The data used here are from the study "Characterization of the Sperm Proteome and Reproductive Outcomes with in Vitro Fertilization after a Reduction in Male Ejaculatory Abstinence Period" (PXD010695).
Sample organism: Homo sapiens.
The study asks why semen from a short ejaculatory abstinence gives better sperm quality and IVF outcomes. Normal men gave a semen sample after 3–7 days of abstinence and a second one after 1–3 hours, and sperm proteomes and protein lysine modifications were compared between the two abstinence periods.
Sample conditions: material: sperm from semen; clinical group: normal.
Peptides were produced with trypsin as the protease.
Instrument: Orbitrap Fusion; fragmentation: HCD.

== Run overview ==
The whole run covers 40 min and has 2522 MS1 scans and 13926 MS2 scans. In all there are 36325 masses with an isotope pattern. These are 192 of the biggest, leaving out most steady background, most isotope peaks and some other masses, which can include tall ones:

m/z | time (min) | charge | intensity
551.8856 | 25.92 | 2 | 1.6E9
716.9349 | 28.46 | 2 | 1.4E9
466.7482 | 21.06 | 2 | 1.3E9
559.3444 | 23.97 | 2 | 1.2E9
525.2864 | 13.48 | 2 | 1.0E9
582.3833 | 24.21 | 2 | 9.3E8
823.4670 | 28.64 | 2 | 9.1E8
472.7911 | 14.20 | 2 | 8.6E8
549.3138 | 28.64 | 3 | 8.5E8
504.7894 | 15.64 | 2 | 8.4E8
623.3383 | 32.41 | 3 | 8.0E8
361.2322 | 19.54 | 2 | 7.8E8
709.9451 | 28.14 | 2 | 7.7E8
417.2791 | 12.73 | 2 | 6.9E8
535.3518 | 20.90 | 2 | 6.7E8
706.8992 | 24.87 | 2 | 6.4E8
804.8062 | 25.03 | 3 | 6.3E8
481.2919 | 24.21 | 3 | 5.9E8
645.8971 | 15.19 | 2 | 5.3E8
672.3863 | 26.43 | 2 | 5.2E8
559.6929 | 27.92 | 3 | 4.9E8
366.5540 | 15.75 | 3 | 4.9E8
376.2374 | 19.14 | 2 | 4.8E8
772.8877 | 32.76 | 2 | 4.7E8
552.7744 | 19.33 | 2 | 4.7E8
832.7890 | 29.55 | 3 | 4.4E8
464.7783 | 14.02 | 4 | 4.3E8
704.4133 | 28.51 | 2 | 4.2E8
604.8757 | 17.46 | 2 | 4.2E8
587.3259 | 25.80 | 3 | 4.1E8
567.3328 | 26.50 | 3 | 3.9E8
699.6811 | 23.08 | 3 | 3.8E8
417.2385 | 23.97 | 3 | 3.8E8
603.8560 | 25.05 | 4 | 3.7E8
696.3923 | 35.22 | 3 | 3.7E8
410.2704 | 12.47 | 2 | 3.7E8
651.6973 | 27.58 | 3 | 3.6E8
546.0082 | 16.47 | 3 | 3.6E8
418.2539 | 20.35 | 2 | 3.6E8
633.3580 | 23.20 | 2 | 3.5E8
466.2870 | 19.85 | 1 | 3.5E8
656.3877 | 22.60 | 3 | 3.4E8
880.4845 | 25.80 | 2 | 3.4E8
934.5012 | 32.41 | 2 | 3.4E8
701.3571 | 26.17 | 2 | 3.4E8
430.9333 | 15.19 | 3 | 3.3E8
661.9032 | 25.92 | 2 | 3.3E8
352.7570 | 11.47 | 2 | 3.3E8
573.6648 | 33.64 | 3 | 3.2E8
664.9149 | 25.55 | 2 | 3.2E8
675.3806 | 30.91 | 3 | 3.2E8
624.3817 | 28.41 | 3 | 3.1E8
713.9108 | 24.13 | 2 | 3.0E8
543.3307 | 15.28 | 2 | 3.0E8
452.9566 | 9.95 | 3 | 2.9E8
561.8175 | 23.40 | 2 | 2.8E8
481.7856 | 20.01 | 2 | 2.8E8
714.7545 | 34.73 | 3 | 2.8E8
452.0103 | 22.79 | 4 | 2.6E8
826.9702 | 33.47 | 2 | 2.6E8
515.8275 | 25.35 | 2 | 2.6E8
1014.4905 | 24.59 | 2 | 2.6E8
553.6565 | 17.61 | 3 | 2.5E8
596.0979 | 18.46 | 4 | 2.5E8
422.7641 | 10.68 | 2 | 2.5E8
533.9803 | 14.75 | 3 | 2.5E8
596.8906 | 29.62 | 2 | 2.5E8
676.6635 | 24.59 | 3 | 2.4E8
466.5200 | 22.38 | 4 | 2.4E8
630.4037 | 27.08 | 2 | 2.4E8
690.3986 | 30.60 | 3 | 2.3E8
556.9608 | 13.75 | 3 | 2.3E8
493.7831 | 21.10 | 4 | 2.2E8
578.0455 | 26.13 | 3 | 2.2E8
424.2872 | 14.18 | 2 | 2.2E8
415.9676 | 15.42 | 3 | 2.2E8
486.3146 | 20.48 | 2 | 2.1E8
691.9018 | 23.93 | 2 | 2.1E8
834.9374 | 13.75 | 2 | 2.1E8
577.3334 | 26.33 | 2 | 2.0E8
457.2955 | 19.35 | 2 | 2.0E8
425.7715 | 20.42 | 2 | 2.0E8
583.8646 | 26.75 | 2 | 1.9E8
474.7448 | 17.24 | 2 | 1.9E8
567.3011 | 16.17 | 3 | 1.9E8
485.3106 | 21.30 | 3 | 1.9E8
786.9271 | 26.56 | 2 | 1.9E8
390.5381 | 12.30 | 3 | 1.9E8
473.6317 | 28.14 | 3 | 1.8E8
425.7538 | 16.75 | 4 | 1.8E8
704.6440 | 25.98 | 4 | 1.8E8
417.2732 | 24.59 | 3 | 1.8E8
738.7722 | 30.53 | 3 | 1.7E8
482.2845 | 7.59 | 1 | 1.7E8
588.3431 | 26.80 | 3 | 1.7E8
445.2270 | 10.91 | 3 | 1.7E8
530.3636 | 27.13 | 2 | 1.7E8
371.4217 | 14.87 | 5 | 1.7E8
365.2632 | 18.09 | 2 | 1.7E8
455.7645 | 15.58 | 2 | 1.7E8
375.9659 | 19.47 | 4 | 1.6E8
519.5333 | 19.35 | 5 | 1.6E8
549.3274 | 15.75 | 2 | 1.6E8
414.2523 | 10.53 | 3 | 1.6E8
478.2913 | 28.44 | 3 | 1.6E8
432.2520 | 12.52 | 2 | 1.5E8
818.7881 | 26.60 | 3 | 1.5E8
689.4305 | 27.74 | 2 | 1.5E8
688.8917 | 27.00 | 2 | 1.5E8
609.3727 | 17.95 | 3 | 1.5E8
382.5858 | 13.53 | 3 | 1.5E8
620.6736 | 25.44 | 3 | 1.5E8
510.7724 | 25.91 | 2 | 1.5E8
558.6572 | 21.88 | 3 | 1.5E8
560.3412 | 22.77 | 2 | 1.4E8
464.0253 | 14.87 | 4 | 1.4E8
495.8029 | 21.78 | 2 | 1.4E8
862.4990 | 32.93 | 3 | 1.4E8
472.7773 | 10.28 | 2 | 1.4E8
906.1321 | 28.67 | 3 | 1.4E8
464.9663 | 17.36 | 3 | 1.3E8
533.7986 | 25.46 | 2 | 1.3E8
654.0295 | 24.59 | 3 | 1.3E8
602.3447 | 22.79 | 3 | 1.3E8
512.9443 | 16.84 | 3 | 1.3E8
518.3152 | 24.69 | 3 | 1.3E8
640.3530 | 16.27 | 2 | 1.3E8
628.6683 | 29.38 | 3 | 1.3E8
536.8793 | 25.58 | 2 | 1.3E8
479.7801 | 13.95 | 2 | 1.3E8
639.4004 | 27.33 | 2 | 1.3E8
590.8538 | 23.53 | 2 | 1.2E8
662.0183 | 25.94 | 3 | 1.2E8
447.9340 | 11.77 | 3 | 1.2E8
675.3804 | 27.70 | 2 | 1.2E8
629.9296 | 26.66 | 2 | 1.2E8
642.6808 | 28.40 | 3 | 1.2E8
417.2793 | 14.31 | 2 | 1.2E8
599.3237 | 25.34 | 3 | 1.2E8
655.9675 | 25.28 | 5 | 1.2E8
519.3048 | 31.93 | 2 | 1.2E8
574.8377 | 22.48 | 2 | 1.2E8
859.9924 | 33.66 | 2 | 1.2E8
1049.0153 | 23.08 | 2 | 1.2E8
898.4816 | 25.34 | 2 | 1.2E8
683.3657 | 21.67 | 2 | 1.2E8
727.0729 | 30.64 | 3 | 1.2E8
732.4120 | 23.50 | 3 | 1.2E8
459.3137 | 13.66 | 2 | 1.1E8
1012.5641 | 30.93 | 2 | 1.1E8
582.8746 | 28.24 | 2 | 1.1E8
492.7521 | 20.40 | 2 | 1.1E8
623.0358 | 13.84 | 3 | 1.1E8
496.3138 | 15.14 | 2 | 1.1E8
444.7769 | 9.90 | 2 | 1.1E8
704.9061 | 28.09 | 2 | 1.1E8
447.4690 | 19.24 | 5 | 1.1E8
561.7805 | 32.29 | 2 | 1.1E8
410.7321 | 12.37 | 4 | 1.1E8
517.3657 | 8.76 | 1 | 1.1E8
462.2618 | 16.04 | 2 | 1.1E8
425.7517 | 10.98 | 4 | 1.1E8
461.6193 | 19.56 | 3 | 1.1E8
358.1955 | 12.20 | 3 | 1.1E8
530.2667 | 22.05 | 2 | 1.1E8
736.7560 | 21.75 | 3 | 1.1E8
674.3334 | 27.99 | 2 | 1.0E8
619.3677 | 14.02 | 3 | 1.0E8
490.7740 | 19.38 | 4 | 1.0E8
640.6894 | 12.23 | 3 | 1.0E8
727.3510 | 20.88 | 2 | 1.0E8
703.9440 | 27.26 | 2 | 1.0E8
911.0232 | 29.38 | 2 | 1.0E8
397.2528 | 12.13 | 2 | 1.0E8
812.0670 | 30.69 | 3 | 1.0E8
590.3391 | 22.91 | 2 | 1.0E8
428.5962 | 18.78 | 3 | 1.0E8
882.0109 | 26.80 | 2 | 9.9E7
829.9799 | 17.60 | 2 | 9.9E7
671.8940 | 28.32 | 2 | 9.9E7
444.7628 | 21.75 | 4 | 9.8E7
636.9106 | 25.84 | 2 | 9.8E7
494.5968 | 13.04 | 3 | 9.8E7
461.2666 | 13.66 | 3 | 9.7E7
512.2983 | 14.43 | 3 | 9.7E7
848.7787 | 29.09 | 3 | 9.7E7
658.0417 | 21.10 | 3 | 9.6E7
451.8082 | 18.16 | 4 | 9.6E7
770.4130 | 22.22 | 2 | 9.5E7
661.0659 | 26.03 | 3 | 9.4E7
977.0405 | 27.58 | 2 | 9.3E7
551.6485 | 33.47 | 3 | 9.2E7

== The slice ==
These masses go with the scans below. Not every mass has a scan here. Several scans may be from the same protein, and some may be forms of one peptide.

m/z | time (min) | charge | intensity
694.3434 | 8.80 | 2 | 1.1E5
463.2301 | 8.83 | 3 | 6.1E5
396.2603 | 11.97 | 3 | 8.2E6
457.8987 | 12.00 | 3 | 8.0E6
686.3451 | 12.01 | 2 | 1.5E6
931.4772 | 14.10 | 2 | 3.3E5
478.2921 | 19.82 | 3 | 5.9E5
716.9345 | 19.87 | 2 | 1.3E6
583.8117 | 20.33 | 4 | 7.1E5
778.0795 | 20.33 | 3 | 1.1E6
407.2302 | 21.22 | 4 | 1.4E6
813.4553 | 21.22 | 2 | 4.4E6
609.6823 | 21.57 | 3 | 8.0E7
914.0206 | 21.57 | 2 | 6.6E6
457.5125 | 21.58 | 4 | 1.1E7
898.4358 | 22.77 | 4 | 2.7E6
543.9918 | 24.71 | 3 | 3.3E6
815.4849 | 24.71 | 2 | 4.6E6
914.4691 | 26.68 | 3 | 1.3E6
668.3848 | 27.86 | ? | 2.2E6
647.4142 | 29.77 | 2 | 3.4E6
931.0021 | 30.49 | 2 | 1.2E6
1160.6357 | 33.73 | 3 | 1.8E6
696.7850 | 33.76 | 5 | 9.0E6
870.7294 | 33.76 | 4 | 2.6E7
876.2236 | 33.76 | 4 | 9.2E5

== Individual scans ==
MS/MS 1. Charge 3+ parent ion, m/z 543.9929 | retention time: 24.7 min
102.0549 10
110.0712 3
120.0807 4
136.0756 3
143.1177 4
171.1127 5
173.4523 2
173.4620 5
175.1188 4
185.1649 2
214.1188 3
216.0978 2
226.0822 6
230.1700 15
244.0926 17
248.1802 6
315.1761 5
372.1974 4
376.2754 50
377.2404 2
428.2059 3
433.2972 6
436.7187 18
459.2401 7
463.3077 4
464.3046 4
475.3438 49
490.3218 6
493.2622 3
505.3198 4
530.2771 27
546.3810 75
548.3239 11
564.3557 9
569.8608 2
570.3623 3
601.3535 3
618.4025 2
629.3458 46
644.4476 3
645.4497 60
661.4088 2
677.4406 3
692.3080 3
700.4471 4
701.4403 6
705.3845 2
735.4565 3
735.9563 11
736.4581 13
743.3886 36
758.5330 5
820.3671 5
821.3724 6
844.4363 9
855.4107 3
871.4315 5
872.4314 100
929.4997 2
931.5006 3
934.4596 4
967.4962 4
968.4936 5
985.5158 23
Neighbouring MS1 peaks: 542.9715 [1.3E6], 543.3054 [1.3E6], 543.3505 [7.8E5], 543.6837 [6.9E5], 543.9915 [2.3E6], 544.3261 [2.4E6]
Possible sequences:
- (+229.16)-NDAVNEIVAVK(+229.16) (confidence 99%)
Fragment ions: immonium E (102.05), AV-CO internal (143.12), AV internal (171.11), VN internal (214.12), NE-CO internal (216.10), NE-H2O internal (226.08), intact tag (230.17), NE internal (244.09), y1 (376.28), b2 (459.24), y2 (475.34), b3 (530.28), y3 (546.38), a4 (601.35), b4 (629.35), y4 (645.45), b5 (743.39), y5 (758.53), a6 (844.44), b6-NH3 (855.41), b6 (872.43), b7-H2O (967.50), b7-NH3 (968.49), b7 (985.52)

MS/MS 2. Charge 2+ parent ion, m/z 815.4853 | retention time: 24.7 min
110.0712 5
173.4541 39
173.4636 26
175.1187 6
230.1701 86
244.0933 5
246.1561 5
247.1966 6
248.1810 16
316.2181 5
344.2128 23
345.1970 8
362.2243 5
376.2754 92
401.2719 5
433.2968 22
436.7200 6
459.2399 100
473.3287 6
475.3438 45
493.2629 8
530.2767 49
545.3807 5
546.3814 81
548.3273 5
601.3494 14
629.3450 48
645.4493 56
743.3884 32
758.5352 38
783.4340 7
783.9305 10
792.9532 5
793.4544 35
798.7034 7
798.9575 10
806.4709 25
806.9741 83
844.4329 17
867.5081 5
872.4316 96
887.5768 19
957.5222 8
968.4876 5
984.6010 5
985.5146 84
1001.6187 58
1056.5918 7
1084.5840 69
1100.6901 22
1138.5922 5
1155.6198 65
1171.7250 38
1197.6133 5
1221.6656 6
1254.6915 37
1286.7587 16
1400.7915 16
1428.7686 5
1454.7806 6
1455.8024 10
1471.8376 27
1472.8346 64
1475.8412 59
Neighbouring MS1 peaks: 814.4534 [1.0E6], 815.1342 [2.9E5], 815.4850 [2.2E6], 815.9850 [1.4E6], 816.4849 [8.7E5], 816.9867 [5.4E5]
The same neutral mass as scan 1, at another charge and at about the same time. Shared peaks include scan 1's b5, b6, b7, y1, y2, y3, y4 and y5.
Possible sequences:
- (+229.16)-NDAVNEIVAVK(+229.16) (confidence 99%)
Fragment ions: intact tag (230.17), NE internal (244.09), a1 (316.22), b1 (344.21), y1 (376.28), b2 (459.24), y2 (475.34), b3 (530.28), y3 (546.38), a4 (601.35), b4 (629.35), y4 (645.45), b5 (743.39), y5 (758.54), prec-H2O 2+ (806.47), prec-NH3 2+ (806.97), a6 (844.43), b6 (872.43), y6 (887.58), a7 (957.52), b7-NH3 (968.49), y7-NH3 (984.60), b7 (985.51), y7 (1001.62), a8 (1056.59), b8 (1084.58), y8 (1100.69), b9-NH3 (1138.59), b9 (1155.62), y9 (1171.73), b10 (1254.69), y10 (1286.76)

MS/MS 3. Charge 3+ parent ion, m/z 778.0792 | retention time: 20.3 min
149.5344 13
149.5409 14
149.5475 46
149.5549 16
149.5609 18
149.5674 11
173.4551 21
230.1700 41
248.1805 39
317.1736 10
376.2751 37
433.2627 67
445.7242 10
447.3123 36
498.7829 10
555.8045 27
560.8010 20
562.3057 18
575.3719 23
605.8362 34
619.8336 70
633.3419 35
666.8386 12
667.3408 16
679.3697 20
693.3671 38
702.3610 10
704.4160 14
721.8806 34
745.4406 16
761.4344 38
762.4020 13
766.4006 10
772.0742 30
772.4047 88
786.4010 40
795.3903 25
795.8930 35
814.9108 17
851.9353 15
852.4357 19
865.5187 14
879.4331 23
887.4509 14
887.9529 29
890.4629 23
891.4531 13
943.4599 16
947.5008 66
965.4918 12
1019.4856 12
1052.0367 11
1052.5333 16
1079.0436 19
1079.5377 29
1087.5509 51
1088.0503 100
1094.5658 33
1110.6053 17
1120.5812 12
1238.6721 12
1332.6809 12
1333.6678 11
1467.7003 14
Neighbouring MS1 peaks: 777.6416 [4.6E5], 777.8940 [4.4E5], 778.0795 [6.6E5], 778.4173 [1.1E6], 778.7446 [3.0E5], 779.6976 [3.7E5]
Possible sequences:
- (+229.16)-YK(+229.16)DMNQFGEGEQAK(+229.16) (confidence 99%)
Fragment ions: intact tag (230.17), y1 (376.28), b3 2+ (433.26), y2 (447.31), b4 2+ (498.78), b5 2+ (555.80), y3 (575.37), b6 2+ (619.83), b7 2+ (693.37), y4 (704.42), b8 2+ (721.88), y5 (761.43), prec-H2O 3+ (772.07), prec-NH3 3+ (772.40), b9 2+ (786.40), b10 2+ (814.91), b3 (865.52), b11 2+ (879.43), b12 2+ (943.46), y7 (947.50), y8 (1094.57), b5 (1110.61), y11 (1467.70)

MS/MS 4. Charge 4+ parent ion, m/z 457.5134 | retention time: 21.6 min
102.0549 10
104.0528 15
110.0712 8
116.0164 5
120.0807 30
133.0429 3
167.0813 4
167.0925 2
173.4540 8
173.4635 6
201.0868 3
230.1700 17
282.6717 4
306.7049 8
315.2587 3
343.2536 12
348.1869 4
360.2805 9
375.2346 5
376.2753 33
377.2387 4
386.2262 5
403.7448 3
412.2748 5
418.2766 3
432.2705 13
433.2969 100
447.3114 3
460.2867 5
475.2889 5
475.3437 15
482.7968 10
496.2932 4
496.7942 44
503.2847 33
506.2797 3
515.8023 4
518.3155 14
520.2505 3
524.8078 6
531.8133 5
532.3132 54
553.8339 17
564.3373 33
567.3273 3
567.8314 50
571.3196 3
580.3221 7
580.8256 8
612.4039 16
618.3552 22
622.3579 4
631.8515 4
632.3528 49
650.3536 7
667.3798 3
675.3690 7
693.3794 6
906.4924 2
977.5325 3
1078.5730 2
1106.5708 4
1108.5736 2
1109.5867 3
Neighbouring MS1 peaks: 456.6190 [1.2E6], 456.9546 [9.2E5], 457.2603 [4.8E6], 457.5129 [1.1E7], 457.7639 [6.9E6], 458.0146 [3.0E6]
Possible sequences:
- (+229.16)-FEK(+229.16)EAAEMGK(+229.16) (confidence 99%)
Fragment ions: immonium E (102.05), immonium M (104.05), immonium F (120.08), EA internal (201.09), intact tag (230.17), y3 2+ (282.67), y1 (376.28), b1 (377.24), b3 2+ (432.27), y2 (433.30), b4 2+ (496.79), b2 (506.28), b5 2+ (532.31), y3 (564.34), b6 2+ (567.83), b7 2+ (632.35), y4-H2O (675.37), y4 (693.38)

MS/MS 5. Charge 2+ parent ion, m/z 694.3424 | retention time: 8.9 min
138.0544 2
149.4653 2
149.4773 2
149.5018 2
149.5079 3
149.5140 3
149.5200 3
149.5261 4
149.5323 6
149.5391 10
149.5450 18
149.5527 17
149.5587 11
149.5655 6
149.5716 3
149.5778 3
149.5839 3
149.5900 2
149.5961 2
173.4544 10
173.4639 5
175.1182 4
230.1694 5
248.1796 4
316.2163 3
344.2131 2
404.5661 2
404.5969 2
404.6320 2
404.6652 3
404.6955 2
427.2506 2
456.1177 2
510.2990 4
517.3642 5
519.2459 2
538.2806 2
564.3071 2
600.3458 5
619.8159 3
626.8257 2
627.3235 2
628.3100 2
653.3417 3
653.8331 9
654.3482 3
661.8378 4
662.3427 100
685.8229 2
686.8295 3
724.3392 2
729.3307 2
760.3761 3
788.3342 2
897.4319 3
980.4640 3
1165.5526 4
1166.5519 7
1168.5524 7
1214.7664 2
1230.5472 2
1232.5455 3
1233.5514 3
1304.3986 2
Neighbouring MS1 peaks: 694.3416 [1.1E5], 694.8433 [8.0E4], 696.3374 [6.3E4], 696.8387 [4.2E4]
Possible sequences:
- (+229.16)-NM(+15.99)HC(+57.02)PASGIR (confidence 90%)
Fragment ions: y1 (175.12), intact tag (230.17), a1 (316.22), b1 (344.21), b2-CH4SO (427.25), b3-CH4SO (564.31), y6 (600.35), b3 (628.31), prec-CH4SO 2+ (662.34), prec-NH3 2+ (685.82), b4-CH4SO (724.34), y7 (760.38), b4 (788.33), y8 (897.43)

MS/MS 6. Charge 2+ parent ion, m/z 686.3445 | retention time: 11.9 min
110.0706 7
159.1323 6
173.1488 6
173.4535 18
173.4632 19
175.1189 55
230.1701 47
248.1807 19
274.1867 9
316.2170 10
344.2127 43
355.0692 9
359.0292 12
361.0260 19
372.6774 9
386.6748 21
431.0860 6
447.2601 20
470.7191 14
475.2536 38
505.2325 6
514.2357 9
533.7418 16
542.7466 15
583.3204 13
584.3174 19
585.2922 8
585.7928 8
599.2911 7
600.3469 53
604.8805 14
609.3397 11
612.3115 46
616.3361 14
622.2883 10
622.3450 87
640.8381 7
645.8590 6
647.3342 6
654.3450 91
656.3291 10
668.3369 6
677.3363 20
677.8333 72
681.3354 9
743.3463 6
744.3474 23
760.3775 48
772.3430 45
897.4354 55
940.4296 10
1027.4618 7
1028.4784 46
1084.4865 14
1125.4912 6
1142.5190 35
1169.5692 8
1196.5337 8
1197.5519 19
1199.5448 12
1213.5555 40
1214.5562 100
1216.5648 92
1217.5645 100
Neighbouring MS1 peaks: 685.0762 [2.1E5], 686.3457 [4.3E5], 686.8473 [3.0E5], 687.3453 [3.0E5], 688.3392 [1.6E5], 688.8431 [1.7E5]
Against scan 5, this peptide measures about 16.00 Da lighter. Recurring here: scan 5's b1, y1, y6, y7 and y8. Shifted by that mass: that scan's b3 to 612.31, b4 to 772.34.
Possible sequences:
- (+229.16)-NMHC(+57.02)PASGIR (confidence 99%)
Fragment ions: immonium H (110.07), y1 (175.12), intact tag (230.17), a1 (316.22), b1 (344.21), a2 (447.26), b6 2+ (470.72), b2 (475.25), b7-H2O 2+ (505.23), b7 2+ (514.24), b8-H2O 2+ (533.74), b8 2+ (542.75), y6-NH3 (583.32), a3 (584.32), b9 2+ (599.29), y6 (600.35), b3 (612.31), prec-H2O 2+ (677.34), prec-NH3 2+ (677.83), y7-NH3 (743.35), a4 (744.35), y7 (760.38), b4 (772.34), y8 (897.44), b6 (940.43), b7 (1027.46), y9 (1028.48), b8 (1084.49)

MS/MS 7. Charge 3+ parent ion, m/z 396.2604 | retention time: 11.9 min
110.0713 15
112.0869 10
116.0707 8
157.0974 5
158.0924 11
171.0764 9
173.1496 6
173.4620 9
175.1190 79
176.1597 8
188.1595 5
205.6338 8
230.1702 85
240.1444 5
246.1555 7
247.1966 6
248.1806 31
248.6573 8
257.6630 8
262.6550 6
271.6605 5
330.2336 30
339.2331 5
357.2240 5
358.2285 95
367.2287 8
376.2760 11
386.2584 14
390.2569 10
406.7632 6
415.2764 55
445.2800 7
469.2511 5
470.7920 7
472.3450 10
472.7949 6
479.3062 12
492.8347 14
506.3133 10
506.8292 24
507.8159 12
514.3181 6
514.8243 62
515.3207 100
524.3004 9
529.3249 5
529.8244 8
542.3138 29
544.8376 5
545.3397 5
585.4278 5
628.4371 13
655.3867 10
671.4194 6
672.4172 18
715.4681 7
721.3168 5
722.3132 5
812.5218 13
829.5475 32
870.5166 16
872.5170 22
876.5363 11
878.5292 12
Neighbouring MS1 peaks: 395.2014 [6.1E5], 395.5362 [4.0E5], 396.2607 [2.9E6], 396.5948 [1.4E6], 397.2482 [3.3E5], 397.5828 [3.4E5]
Possible sequences: unknown

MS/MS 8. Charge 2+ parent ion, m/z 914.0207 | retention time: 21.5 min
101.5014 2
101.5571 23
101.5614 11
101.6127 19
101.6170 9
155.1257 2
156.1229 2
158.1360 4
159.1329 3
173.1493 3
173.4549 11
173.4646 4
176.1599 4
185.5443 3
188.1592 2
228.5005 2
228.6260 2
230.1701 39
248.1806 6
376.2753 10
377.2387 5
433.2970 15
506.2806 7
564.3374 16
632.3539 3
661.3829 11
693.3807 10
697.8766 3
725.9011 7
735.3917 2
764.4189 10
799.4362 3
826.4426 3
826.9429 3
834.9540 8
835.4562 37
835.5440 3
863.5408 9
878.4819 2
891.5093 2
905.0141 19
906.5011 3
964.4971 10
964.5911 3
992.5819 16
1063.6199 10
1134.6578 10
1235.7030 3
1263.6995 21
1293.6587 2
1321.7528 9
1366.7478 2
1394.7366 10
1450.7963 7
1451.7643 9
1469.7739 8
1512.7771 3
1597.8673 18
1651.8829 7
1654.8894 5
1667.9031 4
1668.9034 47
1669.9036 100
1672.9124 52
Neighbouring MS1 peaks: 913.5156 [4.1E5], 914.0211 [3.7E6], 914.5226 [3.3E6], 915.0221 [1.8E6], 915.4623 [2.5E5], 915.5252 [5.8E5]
The same neutral mass as scan 4, at another charge and at about the same time. The peaks in common include scan 4's b1, b2, b7 2+, y1, y2, y3 and y4.
Possible sequences:
- (+229.16)-FEK(+229.16)EAAEMGK(+229.16) (confidence 99%)
Fragment ions: intact tag (230.17), y1 (376.28), b1 (377.24), y2 (433.30), b2 (506.28), y3 (564.34), b7 2+ (632.35), y8 2+ (661.38), y4 (693.38), b8 2+ (697.88), y9 2+ (725.90), y5 (764.42), y6 (835.46), a3 (835.54), b3 (863.54), prec-H2O 2+ (905.01), y7 (964.50), a4 (964.59), b4 (992.58), b5 (1063.62), b6 (1134.66), a7 (1235.70), b7 (1263.70), y8 (1321.75), a8 (1366.75), b8 (1394.74), y9 (1450.80), b9 (1451.76)

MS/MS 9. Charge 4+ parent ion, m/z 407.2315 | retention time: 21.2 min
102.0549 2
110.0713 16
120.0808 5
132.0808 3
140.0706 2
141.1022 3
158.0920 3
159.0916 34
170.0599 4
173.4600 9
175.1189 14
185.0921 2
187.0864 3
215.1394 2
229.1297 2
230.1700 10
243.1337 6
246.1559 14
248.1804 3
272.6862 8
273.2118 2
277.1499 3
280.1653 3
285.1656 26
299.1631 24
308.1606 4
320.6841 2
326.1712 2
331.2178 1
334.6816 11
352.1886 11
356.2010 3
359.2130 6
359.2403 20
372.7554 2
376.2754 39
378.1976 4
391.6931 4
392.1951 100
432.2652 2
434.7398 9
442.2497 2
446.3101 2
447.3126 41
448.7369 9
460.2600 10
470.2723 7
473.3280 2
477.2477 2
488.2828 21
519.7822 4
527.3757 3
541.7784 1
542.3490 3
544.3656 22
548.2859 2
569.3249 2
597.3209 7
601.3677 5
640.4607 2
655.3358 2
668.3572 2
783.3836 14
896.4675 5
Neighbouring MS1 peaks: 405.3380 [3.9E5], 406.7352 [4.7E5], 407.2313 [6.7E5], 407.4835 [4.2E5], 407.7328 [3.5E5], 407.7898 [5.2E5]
Possible sequences:
- (+229.16)-ETHADLWPAK(+229.16) (confidence 99%)
Fragment ions: immonium E (102.05), immonium H (110.07), immonium W (159.09), intact tag (230.17), y3 2+ (272.69), b3 2+ (299.16), a1 (331.22), b4 2+ (334.68), b1 (359.21), y1 (376.28), b5 2+ (392.20), a2 (432.27), b2-H2O (442.25), y2 (447.31), b6 2+ (448.74), b2 (460.26), b7 2+ (541.78), y3 (544.37), a3 (569.32), b3 (597.32), b4 (668.36), b5 (783.38), b6 (896.47)

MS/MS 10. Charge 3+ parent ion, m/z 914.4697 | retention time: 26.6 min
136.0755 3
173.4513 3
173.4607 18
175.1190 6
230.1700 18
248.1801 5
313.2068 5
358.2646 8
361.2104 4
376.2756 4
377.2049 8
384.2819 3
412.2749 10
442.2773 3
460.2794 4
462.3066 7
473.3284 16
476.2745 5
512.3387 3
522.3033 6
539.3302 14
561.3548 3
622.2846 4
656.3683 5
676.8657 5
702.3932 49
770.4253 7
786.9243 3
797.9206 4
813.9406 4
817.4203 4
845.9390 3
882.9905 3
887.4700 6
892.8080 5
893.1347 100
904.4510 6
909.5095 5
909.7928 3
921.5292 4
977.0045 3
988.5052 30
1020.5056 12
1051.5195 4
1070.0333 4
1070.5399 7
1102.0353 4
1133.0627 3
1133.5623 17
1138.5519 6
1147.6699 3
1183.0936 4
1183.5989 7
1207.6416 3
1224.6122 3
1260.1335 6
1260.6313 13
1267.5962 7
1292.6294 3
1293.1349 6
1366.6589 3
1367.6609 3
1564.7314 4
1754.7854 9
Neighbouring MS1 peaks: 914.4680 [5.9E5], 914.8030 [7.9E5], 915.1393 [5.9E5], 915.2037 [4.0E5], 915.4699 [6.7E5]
Possible sequences:
- (+229.16)-M(+15.99)VPGK(+229.16)PMC(+57.02)VESFSDYPPLGR (confidence 99%)
Fragment ions: immonium Y (136.08), y1 (175.12), intact tag (230.17), b1 (377.20), b2-CH4SO (412.27), y4 (442.28), b2 (476.27), PGK(+229.16) internal (512.34), y5-NH3 (522.30), y5 (539.33), y6 (702.39), y7 (817.42), b11 2+ (845.94), prec-CH4SO 3+ (893.13), y8 (904.45), b14 2+ (1020.51), y9 (1051.52), b15 2+ (1102.04), y18 2+ (1133.56), y10 (1138.55), y19 2+ (1183.09), y19 2+ isotope (1183.60), y11 (1267.60), y12 (1366.66), y12 isotope (1367.66), y15 (1754.79)

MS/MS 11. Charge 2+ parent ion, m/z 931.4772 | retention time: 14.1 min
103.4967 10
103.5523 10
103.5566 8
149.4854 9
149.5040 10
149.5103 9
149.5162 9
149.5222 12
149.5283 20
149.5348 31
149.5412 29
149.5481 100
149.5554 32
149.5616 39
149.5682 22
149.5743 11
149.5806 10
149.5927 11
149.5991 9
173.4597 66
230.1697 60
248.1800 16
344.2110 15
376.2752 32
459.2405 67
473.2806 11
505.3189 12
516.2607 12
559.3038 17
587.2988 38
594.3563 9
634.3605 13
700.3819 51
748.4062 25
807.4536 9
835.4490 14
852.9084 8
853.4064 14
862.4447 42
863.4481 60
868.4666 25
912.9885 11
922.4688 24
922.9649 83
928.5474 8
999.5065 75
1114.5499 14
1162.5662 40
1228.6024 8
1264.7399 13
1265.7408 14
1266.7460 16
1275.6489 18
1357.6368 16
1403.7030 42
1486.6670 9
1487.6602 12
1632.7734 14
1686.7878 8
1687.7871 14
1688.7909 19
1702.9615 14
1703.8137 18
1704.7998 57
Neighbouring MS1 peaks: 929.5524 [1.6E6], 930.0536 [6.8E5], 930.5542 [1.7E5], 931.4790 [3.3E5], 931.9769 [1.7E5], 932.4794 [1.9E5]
Possible sequences:
- (+229.16)-NDGALYHNNEEK(+229.16) (confidence 99%)
Fragment ions: intact tag (230.17), b1 (344.21), y1 (376.28), b2 (459.24), y2 (505.32), b3 (516.26), a4 (559.30), b4 (587.30), y3 (634.36), b5 (700.38), y4 (748.41), a6 (835.45), y5 (862.44), b6 (863.45), prec-H2O 2+ (922.47), prec-NH3 2+ (922.96), y6 (999.51), b8 (1114.55), y7 (1162.57), b9 (1228.60), y8 (1275.65), b10 (1357.64), y10 (1403.70), b11 (1486.67), b11 isotope (1487.66)

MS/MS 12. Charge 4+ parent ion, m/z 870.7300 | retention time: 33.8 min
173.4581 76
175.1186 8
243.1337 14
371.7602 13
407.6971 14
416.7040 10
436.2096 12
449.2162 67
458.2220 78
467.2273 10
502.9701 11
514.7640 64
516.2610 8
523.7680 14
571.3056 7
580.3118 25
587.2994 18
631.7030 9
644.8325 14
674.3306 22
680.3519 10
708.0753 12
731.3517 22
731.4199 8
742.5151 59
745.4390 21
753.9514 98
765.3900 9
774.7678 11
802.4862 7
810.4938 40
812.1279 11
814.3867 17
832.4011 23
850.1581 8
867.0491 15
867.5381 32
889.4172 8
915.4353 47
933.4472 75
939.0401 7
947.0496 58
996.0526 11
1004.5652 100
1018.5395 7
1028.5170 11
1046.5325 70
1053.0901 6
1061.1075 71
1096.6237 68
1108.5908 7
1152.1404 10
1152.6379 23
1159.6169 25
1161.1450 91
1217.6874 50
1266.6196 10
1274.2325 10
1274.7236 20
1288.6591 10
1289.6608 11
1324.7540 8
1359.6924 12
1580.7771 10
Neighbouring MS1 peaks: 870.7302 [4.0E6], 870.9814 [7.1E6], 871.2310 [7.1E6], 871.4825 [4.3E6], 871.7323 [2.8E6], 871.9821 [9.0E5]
Possible sequences:
- (+229.16)-DGNASGTTLLEALDC(+57.02)ILPPTRPTDK(+229.16)PLR (confidence 99%)
Fragment ions: y1 (175.12), LE internal (243.13), y4 2+ (371.76), y11 3+ (502.97), b3 (516.26), b4 (587.30), y14 3+ (631.70), b5 (674.33), b6 (731.35), y17 3+ (731.42), y4 (742.52), y11-NH3 2+ (745.44), y11 2+ (753.95), y12 2+ (810.49), y19 3+ (812.13), b7-H2O (814.39), b7 (832.40), b8-H2O (915.44), b8 (933.45), y14 2+ (947.05), y15-NH3 2+ (996.05), y15 2+ (1004.57), a9 (1018.54), b9-H2O (1028.52), b9 (1046.53), y16 2+ (1061.11), y17 2+ (1096.62), y18-H2O 2+ (1152.14), y18-NH3 2+ (1152.64), b10 (1159.62), y18 2+ (1161.15), y19 2+ (1217.69), y20 2+ (1274.23), y20 2+ isotope (1274.72), b11 (1288.66), b11 isotope (1289.66), y21 2+ (1324.75), b12 (1359.69)

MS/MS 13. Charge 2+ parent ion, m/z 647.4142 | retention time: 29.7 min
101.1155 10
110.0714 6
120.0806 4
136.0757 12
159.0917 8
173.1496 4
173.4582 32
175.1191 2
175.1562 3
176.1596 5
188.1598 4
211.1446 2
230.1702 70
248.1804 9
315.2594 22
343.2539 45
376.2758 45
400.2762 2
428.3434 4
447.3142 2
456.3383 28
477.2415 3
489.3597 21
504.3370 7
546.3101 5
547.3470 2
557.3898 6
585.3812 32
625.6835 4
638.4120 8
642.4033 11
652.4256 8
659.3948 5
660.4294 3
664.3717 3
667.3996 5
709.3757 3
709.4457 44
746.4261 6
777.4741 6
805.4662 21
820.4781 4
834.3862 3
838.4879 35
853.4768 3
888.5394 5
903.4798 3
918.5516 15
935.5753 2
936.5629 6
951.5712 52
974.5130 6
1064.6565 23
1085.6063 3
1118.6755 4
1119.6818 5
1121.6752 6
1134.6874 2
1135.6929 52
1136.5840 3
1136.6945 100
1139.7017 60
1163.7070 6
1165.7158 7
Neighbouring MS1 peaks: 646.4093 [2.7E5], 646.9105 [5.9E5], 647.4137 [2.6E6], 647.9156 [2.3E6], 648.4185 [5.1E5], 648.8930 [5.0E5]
Possible sequences:
- (+229.16)-LLEGYLK(+229.16) (confidence 99%)
Fragment ions: immonium Y (136.08), intact tag (230.17), a1 (315.26), b1 (343.25), y1 (376.28), a2 (428.34), b2 (456.34), y2 (489.36), a3 (557.39), b3 (585.38), prec-H2O 2+ (638.41), b4 (642.40), y3 (652.43), y4 (709.45), a5 (777.47), b5 (805.47), y5-H2O (820.48), y5 (838.49), b6 (918.55), y6 (951.57)

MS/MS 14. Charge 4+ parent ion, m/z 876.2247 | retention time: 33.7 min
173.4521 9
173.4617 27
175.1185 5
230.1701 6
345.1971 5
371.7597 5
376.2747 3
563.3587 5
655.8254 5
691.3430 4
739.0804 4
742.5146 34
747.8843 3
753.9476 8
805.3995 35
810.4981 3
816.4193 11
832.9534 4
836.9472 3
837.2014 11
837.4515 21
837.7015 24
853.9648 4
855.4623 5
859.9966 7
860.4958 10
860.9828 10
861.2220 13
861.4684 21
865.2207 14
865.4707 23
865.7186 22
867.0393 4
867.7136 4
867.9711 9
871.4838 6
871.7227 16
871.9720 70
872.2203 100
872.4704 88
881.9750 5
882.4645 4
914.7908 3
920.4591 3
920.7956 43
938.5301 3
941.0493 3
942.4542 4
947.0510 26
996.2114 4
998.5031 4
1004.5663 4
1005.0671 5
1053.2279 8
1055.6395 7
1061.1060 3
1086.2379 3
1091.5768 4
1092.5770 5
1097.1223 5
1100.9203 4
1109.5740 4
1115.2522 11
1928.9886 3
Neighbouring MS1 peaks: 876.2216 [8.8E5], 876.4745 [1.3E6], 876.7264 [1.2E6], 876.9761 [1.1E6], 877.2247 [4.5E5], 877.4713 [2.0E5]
Possible sequences:
- (+229.16)-DGNASGTTLLEALDC(+57.02)ILPPTRPTDK(+229.16)PLR, carrying a sodium ion in place of a proton (+21.982 Da) at an undetermined site (confidence 40%)
- none of these (confidence 60%)
Fragment ions: y1 (175.12), intact tag (230.17), b1 (345.20), y4 2+ (371.76), y4 (742.51), y11 2+ (753.95), y12 2+ (810.50), y13 2+ (867.04), prec-H2O 4+ (871.72), prec-NH3 4+ (871.97), prec-NH3 4+ isotope (872.22), prec-NH3 4+ 2nd isotope (872.47), y14-NH3 2+ (938.53), y14 2+ (947.05), y25 3+ (996.21), y15 2+ (1004.57), y15 2+ isotope (1005.07), y27 3+ (1053.23), y7 (1055.64), y16 2+ (1061.11)

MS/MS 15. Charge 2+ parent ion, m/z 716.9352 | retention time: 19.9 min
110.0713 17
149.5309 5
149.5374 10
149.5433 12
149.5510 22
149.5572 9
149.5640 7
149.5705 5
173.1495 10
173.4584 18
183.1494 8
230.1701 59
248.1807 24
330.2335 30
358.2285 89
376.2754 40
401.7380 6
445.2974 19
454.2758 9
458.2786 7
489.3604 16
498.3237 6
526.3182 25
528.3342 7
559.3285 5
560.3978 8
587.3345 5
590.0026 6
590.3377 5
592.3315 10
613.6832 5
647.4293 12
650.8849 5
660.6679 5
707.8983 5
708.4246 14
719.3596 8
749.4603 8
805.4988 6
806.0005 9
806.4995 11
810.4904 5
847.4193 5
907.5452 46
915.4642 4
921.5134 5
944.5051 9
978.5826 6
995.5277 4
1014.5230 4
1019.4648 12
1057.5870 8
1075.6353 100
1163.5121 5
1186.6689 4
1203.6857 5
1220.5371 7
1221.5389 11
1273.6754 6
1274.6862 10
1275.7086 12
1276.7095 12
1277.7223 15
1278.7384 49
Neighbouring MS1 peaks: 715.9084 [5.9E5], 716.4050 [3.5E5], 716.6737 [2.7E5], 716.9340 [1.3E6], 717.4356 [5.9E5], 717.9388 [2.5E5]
Possible sequences:
- (+229.16)-QPAPYSAIK(+229.16) (confidence 99%)
Fragment ions: intact tag (230.17), a1 (330.23), b1 (358.23), y1 (376.28), y6 2+ (454.28), y2 (489.36), a3 (498.32), b3 (526.32), y3 (560.40), y4 (647.43), prec-NH3 2+ (708.42), y5 (810.49), y6 (907.55), b7 (944.51), y7 (978.58), b8 (1057.59), y8 (1075.64)

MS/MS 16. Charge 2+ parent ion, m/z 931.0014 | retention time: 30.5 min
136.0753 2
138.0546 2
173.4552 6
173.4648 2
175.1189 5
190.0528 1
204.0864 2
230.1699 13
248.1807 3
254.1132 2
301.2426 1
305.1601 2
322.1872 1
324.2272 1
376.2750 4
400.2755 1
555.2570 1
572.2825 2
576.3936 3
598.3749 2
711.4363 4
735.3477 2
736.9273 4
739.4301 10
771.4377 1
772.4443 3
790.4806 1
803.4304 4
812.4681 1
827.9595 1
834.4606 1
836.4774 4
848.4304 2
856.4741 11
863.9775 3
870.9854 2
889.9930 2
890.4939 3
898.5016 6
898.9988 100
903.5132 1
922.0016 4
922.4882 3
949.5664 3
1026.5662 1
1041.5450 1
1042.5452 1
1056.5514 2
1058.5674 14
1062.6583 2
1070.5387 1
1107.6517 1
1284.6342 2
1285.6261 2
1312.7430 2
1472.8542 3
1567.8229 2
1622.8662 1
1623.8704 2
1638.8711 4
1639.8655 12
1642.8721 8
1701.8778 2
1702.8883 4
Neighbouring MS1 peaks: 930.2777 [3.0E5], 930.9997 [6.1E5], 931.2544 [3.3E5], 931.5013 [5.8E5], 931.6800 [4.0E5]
Possible sequences:
- (+42.01)-M(+15.99)QAGK(+229.16)PILYSYFR (confidence 99%)
Fragment ions: immonium Y (136.08), y1 (175.12), b1 (190.05), intact tag (230.17), b2-CH4SO (254.11), y2-NH3 (305.16), y2 (322.19), y4-NH3 (555.26), y4 (572.28), y5 (735.35), y10 2+ (736.93), b5-CH4SO (739.43), y11 2+ (772.44), b5 (803.43), y12-NH3 2+ (827.96), y12 2+ (836.48), y6 (848.43), prec-CH4SO 2+ (899.00), prec-H2O 2+ (922.00), prec-NH3 2+ (922.49), b7-CH4SO (949.57), y8-NH3 (1041.55), y8-NH3 isotope (1042.55), y8 (1058.57), b8-CH4SO (1062.66), b10-CH4SO (1312.74), y10 (1472.85)

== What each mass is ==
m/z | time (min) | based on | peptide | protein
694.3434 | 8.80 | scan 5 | (+229.16)-NM(+15.99)HC(+57.02)PASGIR | SPRYD7
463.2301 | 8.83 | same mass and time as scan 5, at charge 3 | (+229.16)-NM(+15.99)HC(+57.02)PASGIR | SPRYD7
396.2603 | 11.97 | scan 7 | unassigned | -
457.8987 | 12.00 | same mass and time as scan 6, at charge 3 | (+229.16)-NMHC(+57.02)PASGIR | SPRYD7
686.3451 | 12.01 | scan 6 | (+229.16)-NMHC(+57.02)PASGIR | SPRYD7
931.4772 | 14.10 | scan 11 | (+229.16)-NDGALYHNNEEK(+229.16) | SPRYD7
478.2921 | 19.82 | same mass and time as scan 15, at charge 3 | (+229.16)-QPAPYSAIK(+229.16) | GAPDHS
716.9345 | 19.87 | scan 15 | (+229.16)-QPAPYSAIK(+229.16) | GAPDHS
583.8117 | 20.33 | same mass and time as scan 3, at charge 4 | (+229.16)-YK(+229.16)DMNQFGEGEQAK(+229.16) | HDLBP
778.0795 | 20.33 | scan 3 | (+229.16)-YK(+229.16)DMNQFGEGEQAK(+229.16) | HDLBP
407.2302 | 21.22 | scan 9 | (+229.16)-ETHADLWPAK(+229.16) | COPB2
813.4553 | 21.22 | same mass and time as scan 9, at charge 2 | (+229.16)-ETHADLWPAK(+229.16) | COPB2
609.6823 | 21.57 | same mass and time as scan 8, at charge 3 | (+229.16)-FEK(+229.16)EAAEMGK(+229.16) | EEF1A1 (or a close relative)
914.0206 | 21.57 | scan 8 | (+229.16)-FEK(+229.16)EAAEMGK(+229.16) | EEF1A1 (or a close relative)
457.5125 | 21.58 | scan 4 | (+229.16)-FEK(+229.16)EAAEMGK(+229.16) | EEF1A1 (or a close relative)
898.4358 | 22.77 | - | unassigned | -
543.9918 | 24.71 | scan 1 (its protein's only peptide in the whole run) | (+229.16)-NDAVNEIVAVK(+229.16) | PATE1 (rests on one peptide)
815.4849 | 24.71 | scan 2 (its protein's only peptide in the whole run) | (+229.16)-NDAVNEIVAVK(+229.16) | PATE1 (rests on one peptide)
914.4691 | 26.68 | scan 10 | (+229.16)-M(+15.99)VPGK(+229.16)PMC(+57.02)VESFSDYPPLGR | EEF1A1 (or a close relative)
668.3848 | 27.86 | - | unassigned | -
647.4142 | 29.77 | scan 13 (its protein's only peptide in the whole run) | (+229.16)-LLEGYLK(+229.16) | CFAP36 (rests on one peptide)
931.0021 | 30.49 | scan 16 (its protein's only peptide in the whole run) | (+42.01)-M(+15.99)QAGK(+229.16)PILYSYFR | GSTZ1 (rests on one peptide)
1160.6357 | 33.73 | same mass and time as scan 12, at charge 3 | (+229.16)-DGNASGTTLLEALDC(+57.02)ILPPTRPTDK(+229.16)PLR | EEF1A1 (or a close relative)
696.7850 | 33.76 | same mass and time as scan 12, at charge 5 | (+229.16)-DGNASGTTLLEALDC(+57.02)ILPPTRPTDK(+229.16)PLR | EEF1A1 (or a close relative)
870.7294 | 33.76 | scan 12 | (+229.16)-DGNASGTTLLEALDC(+57.02)ILPPTRPTDK(+229.16)PLR | EEF1A1 (or a close relative)
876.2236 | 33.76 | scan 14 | (+229.16)-DGNASGTTLLEALDC(+57.02)ILPPTRPTDK(+229.16)PLR, carrying a sodium ion in place of a proton (+21.982 Da) at an undetermined site (only a guess) | EEF1A1 (or a close relative), if the peptide is right

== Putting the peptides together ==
- Scans 4, 8, 10 and 12: 3 peptides of Elongation factor 1-alpha 1 (EEF1A1, P68104). These scans cover residues 42-51, 220-247 and 404-423 of its 462 residues. Each could also come from a close relative. Scan 14 may belong here too.
- Scans 5, 6 and 11: 2 peptides of SPRY domain-containing protein 7 (SPRYD7, Q5W111). These scans cover residues 104-115 and 147-156 of its 196 residues.